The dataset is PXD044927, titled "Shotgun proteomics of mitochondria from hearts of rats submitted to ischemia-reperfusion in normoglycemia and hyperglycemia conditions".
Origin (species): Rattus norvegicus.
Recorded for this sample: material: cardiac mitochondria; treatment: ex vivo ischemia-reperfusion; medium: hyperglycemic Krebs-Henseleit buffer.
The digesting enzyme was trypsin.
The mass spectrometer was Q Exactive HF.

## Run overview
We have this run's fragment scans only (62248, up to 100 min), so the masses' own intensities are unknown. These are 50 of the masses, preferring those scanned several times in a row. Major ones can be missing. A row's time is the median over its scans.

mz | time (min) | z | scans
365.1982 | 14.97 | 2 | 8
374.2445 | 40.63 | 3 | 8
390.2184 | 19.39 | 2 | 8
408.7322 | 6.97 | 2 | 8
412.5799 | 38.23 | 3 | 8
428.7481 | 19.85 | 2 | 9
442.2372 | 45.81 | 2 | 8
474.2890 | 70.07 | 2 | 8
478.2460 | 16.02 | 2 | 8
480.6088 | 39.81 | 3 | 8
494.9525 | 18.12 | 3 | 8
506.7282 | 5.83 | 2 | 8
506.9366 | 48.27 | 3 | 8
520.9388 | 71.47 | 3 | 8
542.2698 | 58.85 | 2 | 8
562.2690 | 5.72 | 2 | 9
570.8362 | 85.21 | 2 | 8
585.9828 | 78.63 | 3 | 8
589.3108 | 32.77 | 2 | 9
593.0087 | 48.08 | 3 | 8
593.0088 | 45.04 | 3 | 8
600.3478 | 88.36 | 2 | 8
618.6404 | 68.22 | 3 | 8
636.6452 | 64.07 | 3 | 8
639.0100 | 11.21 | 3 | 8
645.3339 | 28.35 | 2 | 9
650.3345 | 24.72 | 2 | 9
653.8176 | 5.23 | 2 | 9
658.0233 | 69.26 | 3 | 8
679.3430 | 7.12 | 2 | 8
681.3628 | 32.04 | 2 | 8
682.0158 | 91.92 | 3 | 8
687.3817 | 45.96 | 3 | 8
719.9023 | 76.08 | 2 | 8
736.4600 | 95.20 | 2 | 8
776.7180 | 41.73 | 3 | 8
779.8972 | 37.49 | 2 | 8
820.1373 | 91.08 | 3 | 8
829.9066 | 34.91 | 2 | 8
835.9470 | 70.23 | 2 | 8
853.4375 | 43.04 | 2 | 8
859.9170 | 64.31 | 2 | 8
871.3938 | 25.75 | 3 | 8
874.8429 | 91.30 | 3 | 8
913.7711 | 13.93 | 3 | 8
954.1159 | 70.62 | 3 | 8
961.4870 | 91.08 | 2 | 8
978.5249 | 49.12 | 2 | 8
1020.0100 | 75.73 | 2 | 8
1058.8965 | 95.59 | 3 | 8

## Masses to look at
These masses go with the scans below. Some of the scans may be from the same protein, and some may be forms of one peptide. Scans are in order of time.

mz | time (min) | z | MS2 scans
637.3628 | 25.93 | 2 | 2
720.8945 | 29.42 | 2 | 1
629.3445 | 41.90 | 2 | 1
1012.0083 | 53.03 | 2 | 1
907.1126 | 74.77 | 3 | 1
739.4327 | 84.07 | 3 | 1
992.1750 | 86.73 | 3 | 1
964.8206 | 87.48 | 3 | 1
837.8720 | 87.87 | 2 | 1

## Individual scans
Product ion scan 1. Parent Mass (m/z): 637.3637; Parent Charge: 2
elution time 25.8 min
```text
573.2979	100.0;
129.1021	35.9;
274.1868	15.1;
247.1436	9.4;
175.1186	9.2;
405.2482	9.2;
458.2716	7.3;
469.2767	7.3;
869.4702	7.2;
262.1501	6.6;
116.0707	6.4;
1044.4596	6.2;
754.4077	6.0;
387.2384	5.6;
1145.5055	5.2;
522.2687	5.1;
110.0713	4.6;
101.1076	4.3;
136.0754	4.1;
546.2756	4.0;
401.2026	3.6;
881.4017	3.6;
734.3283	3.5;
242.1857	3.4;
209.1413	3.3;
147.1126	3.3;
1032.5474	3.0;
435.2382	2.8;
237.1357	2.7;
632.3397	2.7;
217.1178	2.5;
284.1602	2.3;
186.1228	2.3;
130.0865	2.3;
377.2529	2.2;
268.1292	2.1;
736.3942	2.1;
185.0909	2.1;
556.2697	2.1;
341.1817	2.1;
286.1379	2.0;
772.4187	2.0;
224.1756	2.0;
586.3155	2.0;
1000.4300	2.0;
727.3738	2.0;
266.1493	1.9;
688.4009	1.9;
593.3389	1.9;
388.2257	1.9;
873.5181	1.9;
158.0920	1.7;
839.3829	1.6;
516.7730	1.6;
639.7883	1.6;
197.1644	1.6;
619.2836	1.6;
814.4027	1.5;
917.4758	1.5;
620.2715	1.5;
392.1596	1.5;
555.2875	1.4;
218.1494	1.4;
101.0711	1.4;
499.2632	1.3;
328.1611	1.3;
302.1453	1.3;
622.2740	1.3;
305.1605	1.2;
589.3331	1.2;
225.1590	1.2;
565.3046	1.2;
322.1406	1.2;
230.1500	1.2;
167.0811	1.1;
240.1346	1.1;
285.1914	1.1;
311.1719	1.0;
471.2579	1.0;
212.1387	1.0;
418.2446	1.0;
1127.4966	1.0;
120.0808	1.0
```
Ion assignments: a1 101.1076, y1 116.0707, imm. Y 136.0754, y2 217.1178, b2-H2O 224.1756, b2-NH3 225.1590, b2 242.1857, PSV-H2O internal 266.1493, PSV internal 284.1602, VGK internal 285.1914, y3-H2O 286.1379, PSVG internal 341.1817, a3 377.2529, b3-H2O 387.2384, b3-NH3 388.2257, y4 401.2026, b3 405.2482, y9++ 435.2382, PSVGK internal 469.2767, y10++ 516.7730, y6 586.3155, b5 589.3331, b6 688.4009, y8-H2O 754.4077, y8 772.4187, y9 869.4702, b8 873.5181
Best candidate: KLYPSVGKPSTP
Confidence in the match: 99%

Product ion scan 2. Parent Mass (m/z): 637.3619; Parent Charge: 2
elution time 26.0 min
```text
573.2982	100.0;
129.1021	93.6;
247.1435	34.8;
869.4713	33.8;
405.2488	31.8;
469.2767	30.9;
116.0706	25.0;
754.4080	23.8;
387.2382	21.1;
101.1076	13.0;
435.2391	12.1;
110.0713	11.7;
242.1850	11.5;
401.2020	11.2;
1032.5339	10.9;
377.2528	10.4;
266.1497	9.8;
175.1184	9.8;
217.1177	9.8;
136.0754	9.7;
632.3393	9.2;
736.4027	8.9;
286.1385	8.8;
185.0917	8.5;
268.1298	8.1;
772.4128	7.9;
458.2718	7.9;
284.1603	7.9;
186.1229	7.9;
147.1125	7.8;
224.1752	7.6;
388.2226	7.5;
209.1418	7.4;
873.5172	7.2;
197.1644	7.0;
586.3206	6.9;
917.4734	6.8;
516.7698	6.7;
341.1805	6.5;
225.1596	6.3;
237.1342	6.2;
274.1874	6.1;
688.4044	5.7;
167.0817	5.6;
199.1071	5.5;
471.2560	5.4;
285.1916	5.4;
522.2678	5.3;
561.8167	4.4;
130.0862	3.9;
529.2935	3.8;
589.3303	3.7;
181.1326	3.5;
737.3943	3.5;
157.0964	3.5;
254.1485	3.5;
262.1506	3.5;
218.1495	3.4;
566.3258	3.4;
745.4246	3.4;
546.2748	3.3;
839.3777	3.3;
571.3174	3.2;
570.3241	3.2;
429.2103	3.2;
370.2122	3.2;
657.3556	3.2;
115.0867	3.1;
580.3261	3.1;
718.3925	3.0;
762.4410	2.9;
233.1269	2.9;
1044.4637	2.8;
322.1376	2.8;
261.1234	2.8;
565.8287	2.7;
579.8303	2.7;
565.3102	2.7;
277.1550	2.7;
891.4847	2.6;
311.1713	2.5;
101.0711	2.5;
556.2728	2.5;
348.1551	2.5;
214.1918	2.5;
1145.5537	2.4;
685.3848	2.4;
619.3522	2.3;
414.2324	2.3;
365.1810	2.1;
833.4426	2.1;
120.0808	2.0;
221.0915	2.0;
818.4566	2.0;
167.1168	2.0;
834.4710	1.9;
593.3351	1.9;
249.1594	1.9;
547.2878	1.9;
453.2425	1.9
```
Same precursor as scan 1 and at about the same time. Recurring here: scan 1's y1, y2, y4, y6, y8, y9, y9++ and y10++.
Ion assignments: a1 101.1076, y1 116.0706, imm. Y 136.0754, y2-H2O 199.1071, a2 214.1918, y2 217.1177, b2-H2O 224.1752, b2-NH3 225.1596, b2 242.1850, PSV-H2O internal 266.1497, PSV internal 284.1603, VGK internal 285.1916, y3-H2O 286.1385, PSVG internal 341.1805, YPS internal 348.1551, a3 377.2528, b3-H2O 387.2382, b3-NH3 388.2226, y4 401.2020, b3 405.2488, KPST internal 414.2324, y9++ 435.2391, PSVGK internal 469.2767, y10++ 516.7698, y5 529.2935, PSVGKP internal 566.3258, b5-H2O 571.3174, b11++ 579.8303, y6 586.3206, b5 589.3303, y7 685.3848, b6 688.4044, b7 745.4246, y8-H2O 754.4080, y8 772.4128, y9 869.4713, b8 873.5172, y10 1032.5339
Best candidate: KLYPSVGKPSTP
Confidence in the match: 99%

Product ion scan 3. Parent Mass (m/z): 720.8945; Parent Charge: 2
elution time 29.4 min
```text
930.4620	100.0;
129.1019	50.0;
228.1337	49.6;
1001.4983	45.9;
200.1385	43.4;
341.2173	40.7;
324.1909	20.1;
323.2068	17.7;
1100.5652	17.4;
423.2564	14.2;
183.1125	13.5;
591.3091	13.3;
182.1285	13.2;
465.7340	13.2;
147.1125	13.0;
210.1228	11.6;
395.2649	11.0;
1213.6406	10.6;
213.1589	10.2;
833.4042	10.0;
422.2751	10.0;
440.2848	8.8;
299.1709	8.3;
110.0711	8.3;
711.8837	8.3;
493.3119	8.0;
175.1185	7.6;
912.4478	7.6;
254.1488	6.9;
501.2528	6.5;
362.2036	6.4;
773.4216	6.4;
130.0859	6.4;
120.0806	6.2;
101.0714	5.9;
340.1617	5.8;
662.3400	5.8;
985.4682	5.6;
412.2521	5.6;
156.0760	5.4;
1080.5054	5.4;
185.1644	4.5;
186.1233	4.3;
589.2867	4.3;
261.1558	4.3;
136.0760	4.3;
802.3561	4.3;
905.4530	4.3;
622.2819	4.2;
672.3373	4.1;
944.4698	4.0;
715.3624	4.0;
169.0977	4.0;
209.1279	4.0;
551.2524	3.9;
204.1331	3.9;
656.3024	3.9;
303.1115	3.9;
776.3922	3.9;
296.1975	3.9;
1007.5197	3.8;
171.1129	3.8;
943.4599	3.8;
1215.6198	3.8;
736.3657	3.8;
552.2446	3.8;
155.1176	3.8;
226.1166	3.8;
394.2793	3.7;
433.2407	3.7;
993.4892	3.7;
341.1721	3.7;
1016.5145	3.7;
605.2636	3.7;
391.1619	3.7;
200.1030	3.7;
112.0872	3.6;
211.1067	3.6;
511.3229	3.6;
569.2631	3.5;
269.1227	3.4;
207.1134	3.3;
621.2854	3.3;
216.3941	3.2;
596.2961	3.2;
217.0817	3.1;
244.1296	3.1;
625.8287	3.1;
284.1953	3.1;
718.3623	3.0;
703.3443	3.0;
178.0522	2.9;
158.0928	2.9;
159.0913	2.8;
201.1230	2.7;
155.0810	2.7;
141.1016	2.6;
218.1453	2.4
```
Ion assignments: a1 101.0714, y1-H2O 129.1019, y1-NH3 130.0859, AP-CO internal 141.1016, y1 147.1125, PG internal 155.0810, AP internal 169.0977, VA internal 171.1129, VL-CO internal 185.1644, y2-H2O 186.1233, a2 200.1385, y2 204.1331, b2-H2O 210.1228, b2-NH3 211.1067, VL internal 213.1589, APG internal 226.1166, b2 228.1337, PGN internal 269.1227, LVA internal 284.1953, b3-H2O 323.2068, b3-NH3 324.1909, APGN internal 340.1617, b3 341.2173, y4 362.2036, b4-H2O 422.2751, b4-NH3 423.2564, y5 433.2407, b4 440.2848, y11++ 465.7340, b5-H2O 493.3119, y12++ 501.2528, b5 511.3229, y7 591.3091, y8 662.3400, precursor-H2O++ 711.8837, y9 776.3922, y10 833.4042, y11-H2O 912.4478, y11 930.4620, y12 1001.4983, y13 1100.5652, y14 1213.6406
Best candidate: QVLVAPGNAGTASAGK
Confidence in the match: 99%

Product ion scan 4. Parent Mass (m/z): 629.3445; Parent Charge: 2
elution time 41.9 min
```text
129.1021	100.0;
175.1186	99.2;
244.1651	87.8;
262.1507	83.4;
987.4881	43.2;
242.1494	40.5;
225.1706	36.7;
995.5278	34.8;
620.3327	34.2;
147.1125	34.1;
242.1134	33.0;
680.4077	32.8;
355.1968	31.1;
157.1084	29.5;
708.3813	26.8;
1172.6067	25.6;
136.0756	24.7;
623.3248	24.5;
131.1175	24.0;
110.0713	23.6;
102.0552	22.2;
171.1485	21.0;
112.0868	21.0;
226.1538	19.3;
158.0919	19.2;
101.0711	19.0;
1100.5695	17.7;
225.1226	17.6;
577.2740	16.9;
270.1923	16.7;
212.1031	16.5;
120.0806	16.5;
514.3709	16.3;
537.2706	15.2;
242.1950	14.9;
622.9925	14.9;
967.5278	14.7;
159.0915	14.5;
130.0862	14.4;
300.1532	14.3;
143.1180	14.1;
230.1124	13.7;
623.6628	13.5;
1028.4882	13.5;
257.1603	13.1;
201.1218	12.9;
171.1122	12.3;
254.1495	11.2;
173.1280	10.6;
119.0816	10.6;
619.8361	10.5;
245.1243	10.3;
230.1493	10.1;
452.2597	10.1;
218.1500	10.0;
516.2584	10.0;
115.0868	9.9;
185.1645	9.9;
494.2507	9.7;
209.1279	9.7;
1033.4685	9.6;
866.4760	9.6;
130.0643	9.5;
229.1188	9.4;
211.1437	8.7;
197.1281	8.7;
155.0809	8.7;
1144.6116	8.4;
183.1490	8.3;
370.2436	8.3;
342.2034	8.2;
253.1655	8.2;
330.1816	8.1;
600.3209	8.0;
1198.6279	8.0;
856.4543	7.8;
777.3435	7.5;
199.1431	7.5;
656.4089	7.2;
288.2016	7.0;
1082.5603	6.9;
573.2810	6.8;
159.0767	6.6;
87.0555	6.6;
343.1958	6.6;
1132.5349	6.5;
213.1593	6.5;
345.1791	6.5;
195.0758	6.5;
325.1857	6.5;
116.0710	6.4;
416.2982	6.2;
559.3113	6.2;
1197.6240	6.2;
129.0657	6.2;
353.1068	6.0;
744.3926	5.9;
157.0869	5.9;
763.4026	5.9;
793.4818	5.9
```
Ion assignments: nothing assigned
Best candidate: no confident match

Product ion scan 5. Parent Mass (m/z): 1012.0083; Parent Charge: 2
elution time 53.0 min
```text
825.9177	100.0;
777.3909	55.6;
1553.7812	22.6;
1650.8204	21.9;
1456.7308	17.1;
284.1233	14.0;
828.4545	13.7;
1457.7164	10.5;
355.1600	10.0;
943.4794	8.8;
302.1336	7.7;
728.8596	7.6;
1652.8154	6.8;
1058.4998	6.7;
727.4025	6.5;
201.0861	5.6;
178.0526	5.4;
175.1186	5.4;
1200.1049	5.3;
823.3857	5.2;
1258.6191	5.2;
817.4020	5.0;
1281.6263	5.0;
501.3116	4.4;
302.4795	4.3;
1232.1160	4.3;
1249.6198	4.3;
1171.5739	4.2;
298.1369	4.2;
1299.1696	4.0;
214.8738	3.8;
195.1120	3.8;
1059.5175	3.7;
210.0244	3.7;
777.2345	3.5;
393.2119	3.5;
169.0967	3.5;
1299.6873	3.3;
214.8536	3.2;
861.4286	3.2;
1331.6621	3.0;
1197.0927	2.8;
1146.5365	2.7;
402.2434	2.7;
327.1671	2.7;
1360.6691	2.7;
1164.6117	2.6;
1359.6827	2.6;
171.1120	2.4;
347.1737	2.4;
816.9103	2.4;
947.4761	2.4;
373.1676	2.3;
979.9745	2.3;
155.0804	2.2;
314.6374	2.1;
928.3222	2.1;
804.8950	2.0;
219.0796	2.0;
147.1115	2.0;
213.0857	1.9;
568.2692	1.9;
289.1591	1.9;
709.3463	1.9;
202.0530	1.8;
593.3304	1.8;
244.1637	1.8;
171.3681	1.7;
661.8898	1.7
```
Ion assignments: AP internal 169.0967, y1 175.1186, PP internal 195.1120, b2 201.0861, b3-H2O 284.1233, y2 289.1591, b3 302.1336, b4-H2O 355.1600, b4 373.1676, PPPT internal 393.2119, y3 402.2434, y4 501.3116, PPPTSI internal 593.3304, y6 727.4025, y13++ 728.8596, y14++ 777.3909, y15-H2O++ 816.9103, y15-NH3++ 817.4020, y15++ 825.9177, y7 828.4545, y16++ 861.4286, y8 943.4794, b10-H2O 947.4761, y9 1058.4998, y10 1171.5739, y11 1258.6191, y12 1359.6827, y13 1456.7308, y14 1553.7812, y15 1650.8204
Best candidate: AETAPPPTSIDDTPEVLNR
Confidence in the match: 90%

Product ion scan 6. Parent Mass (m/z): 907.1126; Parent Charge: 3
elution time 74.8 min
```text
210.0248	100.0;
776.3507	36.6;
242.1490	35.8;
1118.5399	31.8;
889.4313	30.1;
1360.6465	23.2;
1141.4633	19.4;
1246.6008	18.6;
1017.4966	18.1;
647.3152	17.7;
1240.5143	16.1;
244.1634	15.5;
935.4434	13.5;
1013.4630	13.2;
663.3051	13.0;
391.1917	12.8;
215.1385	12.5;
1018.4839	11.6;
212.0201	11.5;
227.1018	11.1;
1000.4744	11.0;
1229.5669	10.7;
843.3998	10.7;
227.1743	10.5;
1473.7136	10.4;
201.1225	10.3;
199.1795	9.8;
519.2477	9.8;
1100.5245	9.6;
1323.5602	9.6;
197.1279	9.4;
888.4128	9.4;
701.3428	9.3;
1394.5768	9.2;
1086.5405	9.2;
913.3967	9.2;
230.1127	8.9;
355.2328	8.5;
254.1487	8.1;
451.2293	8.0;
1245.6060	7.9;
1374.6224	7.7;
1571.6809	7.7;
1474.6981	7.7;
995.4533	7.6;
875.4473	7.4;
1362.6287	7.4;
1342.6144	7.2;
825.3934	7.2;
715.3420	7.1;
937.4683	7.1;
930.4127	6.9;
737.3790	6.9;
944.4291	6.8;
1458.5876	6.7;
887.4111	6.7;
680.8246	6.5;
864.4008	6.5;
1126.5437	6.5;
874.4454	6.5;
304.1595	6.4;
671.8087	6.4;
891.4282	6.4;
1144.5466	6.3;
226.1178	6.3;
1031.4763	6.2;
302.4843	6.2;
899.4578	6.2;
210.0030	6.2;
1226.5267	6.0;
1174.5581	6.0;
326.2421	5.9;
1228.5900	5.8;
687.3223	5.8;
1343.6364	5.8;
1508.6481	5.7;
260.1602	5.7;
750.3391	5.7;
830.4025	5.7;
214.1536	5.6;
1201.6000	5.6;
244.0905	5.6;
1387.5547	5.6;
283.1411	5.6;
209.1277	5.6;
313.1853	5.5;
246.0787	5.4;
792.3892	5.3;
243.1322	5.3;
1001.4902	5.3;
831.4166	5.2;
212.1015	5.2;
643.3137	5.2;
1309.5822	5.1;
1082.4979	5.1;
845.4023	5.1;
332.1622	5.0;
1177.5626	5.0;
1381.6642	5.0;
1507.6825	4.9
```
Ion assignments: a2 215.1385, b2 243.1322, y2 304.1595, y3 391.1917, y4 519.2477, y5 647.3152, b12-H2O++ 671.8087, b12++ 680.8246, b6 715.3420, b13++ 737.3790, y6 776.3507, b14-H2O++ 792.3892, b7-H2O 825.3934, b7 843.3998, y7 889.4313, b8-NH3 913.3967, y8-NH3 1000.4744, b9-H2O 1013.4630, y8 1017.4966, b9 1031.4763, y9-H2O 1100.5245, y9 1118.5399, b10-H2O 1126.5437, b10 1144.5466, b11-NH3 1228.5900, y10-NH3 1229.5669, b11 1245.6060, y10 1246.6008, b12-H2O 1342.6144, b12-NH3 1343.6364, b12 1360.6465, b13 1473.7136, y12 1474.6981
Best candidate: EITSHFQSTLTDIQTQIEQQSER
Confidence in the match: 99%

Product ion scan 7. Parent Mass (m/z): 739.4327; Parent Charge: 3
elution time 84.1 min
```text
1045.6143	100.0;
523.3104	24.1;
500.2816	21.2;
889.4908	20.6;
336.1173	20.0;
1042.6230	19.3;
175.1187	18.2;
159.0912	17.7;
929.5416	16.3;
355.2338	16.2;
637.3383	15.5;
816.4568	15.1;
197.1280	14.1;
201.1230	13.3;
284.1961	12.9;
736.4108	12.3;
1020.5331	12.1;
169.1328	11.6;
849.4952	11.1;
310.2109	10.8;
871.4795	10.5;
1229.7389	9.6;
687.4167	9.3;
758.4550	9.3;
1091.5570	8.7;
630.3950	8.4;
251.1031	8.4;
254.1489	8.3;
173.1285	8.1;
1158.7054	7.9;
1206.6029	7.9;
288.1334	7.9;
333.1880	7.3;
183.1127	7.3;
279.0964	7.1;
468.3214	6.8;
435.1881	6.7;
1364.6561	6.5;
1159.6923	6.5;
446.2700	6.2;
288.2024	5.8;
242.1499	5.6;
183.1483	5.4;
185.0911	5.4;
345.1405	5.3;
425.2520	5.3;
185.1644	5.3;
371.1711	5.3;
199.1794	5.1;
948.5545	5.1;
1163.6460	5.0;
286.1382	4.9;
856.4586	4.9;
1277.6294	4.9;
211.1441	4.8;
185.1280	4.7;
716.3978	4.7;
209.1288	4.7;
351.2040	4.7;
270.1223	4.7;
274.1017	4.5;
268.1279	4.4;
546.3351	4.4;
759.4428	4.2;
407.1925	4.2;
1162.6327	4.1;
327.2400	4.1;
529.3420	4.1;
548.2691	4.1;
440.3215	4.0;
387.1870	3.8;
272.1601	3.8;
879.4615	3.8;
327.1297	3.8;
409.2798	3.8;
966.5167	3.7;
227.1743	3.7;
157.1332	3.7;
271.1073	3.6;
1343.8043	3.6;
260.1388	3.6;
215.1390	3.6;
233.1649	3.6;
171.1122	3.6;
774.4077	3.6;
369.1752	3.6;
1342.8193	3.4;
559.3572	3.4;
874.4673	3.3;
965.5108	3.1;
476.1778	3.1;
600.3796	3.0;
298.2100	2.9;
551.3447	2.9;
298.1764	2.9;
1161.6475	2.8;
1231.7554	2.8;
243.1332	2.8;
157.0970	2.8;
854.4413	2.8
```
Ion assignments: imm. W 159.0912, y1 175.1187, a2 260.1388, b2-H2O 270.1223, LGL internal 284.1961, b2 288.1334, LLA internal 298.2100, IPV internal 310.2109, GLLA internal 355.2338, b3-H2O 371.1711, PVIV internal 409.2798, y7++ 425.2520, y4 500.2816, y9++ 523.3104, PVIVH internal 546.3351, y5 637.3383, y6 736.4108, y7 849.4952, b8-H2O 856.4586, b8 874.4673, y8 948.5545, y9 1045.6143, y10 1158.7054, y11 1229.7389, y12 1342.8193
Best candidate: WTTTTLGLLAIPVIVHPIDR
Confidence in the match: 99%
Probably co-isolated: ISADAMMQALLGTR (2+), giving b2 201.1230, b3 272.1601, y3 333.1880, b4 387.1870, y4 446.2700, y5 559.3572, y6 630.3950, y7 758.4550, y8 889.4908, y9 1020.5331, y11 1206.6029, y12 1277.6294, y13 1364.6561

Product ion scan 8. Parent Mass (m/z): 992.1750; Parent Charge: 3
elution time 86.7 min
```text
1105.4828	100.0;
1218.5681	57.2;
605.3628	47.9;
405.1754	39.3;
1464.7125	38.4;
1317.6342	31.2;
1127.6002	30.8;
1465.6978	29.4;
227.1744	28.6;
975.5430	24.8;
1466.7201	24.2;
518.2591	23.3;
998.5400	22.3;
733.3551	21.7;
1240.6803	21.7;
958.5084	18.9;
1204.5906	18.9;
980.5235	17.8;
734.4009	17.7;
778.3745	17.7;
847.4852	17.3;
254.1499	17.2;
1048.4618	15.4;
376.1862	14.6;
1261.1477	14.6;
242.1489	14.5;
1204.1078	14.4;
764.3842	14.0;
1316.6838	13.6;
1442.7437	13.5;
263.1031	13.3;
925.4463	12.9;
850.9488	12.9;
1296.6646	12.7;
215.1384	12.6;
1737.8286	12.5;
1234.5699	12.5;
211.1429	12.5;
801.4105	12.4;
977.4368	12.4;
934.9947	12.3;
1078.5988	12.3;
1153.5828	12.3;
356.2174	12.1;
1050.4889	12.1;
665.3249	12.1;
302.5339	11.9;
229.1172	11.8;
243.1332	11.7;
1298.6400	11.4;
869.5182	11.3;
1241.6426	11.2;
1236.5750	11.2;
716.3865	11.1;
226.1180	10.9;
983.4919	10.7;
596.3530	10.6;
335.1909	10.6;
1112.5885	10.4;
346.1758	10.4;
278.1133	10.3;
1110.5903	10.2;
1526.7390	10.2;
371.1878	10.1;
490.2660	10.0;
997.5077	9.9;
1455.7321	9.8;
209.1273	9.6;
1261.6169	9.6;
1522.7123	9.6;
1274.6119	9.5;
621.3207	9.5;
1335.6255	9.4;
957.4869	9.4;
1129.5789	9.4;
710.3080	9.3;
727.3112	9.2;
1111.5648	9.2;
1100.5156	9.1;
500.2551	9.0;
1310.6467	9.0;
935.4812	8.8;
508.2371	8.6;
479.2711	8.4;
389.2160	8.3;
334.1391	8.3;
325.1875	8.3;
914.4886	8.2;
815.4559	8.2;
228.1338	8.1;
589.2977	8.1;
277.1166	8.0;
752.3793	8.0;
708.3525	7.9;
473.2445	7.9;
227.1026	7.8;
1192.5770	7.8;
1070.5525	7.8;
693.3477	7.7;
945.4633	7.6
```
Ion assignments: b2 227.1744, b3 356.2174, y8-H2O++ 479.2711, y5 605.3628, y6-H2O 716.3865, y6 734.4009, b7 815.4559, y7 847.4852, y8-NH3 958.5084, y8 975.5430, y10 1316.6838
Best candidate: LLEFQLALKDC(nem)EEC(nem)IQLEPTFIK as its M+1 isotope
Confidence in the match: 90%

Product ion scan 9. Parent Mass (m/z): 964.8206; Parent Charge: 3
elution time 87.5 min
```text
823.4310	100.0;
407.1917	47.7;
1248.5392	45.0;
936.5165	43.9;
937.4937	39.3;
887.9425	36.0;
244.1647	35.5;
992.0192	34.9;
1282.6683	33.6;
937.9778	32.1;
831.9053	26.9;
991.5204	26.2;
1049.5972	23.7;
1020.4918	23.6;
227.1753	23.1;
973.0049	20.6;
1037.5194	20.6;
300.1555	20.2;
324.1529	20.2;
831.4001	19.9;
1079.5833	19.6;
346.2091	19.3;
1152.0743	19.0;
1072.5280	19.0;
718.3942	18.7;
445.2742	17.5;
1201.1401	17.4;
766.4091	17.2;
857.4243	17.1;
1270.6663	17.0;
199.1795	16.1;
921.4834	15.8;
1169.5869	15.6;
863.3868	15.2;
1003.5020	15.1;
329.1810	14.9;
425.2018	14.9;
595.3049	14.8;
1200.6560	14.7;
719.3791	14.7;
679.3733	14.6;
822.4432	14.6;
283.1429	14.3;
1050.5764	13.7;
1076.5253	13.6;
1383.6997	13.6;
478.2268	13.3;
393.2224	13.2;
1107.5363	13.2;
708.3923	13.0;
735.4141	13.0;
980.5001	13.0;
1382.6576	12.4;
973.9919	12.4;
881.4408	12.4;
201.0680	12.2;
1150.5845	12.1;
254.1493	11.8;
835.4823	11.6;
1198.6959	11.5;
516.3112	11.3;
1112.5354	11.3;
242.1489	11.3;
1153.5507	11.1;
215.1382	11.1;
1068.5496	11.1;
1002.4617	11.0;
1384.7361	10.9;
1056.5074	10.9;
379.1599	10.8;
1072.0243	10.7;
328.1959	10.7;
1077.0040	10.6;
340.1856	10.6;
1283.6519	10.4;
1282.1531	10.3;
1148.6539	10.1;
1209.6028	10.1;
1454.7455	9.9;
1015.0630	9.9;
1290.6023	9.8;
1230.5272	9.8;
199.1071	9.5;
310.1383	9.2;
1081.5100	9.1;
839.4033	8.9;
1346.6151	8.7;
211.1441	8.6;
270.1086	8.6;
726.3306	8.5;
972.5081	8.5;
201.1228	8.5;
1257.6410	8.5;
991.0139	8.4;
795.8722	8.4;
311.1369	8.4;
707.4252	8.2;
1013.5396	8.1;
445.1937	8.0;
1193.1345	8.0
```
Ion assignments: y2-NH3 201.1228, b3 300.1555, PPE internal 324.1529, y3-H2O 328.1959, y3-NH3 329.1810, y6++ 340.1856, y3 346.2091, GSYA internal 379.1599, PPET internal 425.2018, LSDE internal 445.1937, y4 445.2742, y5 516.3112, PPETAV internal 595.3049, y6 679.3733, b7-H2O 726.3306, y7 766.4091, y16++ 822.4432, y8 823.4310, b8-H2O 839.4033, b8 857.4243, y9 936.5165, b9-H2O 1002.4617, b9 1020.4918, y10 1049.5972, y11 1148.6539, b10-H2O 1230.5272, b10 1248.5392
Best candidate: EGILSDEIYC(nem)PPETAVLLGSYAVQAK as its M+1 isotope
Confidence in the match: 99%

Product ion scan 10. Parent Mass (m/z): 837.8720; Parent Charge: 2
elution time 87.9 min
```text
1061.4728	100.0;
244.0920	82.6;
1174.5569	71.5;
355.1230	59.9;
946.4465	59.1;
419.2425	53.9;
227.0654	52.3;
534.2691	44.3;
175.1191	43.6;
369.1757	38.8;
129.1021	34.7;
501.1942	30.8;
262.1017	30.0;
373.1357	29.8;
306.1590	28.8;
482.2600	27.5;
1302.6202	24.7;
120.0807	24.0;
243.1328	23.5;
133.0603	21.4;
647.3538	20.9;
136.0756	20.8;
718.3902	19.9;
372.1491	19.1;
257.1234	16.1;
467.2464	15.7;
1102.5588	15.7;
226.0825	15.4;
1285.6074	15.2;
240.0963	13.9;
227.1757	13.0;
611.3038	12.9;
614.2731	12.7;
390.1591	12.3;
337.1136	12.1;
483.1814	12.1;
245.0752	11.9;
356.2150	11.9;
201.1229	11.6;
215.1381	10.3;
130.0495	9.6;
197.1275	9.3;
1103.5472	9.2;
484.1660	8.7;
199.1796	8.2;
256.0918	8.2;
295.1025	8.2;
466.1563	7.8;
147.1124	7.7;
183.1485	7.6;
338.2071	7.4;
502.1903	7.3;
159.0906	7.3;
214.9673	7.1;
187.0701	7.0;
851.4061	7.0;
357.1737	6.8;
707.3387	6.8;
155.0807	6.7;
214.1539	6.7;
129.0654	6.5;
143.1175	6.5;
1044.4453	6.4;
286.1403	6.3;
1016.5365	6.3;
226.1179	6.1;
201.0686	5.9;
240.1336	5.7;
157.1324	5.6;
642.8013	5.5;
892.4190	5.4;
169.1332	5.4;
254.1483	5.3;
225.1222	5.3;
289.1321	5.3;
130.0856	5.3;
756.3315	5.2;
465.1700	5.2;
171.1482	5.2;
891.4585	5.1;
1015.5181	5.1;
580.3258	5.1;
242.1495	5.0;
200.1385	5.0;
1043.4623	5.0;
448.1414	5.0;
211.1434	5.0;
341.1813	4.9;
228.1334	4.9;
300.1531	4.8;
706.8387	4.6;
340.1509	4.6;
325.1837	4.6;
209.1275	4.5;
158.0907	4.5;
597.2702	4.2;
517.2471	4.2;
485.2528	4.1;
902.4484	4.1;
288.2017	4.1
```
Ion assignments: b1 130.0495, y1-NH3 158.0907, y1 175.1191, QL-CO internal 214.1539, b2-H2O 227.0654, QL internal 242.1495, DQ internal 244.0920, b2 245.0752, QQ internal 257.1234, y2-NH3 289.1321, ALD internal 300.1531, y2 306.1590, b3-H2O 355.1230, QLD internal 357.1737, DQQ internal 372.1491, b3 373.1357, y3 419.2425, b4-H2O 483.1814, b4-NH3 484.1660, b4 501.1942, y4-NH3 517.2471, y4 534.2691, b5 614.2731, y10-H2O++ 642.8013, y5 647.3538, y11-H2O++ 706.8387, y11-H2O++ isotope 707.3387, y6 718.3902, y7 946.4465, y8-H2O 1043.4623, y8-NH3 1044.4453, y8 1061.4728, y9 1174.5569, y10 1302.6202
Best candidate: (ac)-SDQQLDC(nem)ALDLMR
Confidence in the match: 90%

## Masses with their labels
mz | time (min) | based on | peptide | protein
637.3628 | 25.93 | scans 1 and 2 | KLYPSVGKPSTP | Mtfp1
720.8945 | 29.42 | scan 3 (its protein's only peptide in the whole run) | QVLVAPGNAGTASAGK | Gart (rests on one peptide)
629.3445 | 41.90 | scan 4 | unknown | -
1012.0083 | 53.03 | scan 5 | AETAPPPTSIDDTPEVLNR | Cds2
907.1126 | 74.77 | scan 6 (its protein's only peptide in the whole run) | EITSHFQSTLTDIQTQIEQQSER | Txlnb (rests on one peptide)
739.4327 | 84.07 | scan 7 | WTTTTLGLLAIPVIVHPIDR | Mtfp1
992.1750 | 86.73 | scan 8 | LLEFQLALKDC(nem)EEC(nem)IQLEPTFIK as its M+1 isotope | Stip1
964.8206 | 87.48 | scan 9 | EGILSDEIYC(nem)PPETAVLLGSYAVQAK as its M+1 isotope | Ezr
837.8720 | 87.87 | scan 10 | (ac)-SDQQLDC(nem)ALDLMR | Capzb

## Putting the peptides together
- Scans 1, 2 and 7: 2 peptides of Mitochondrial fission process protein 1 (Mtfp1, A0ABK0M5K9). These scans cover residues 134-153 and 165-176 of its 176 residues.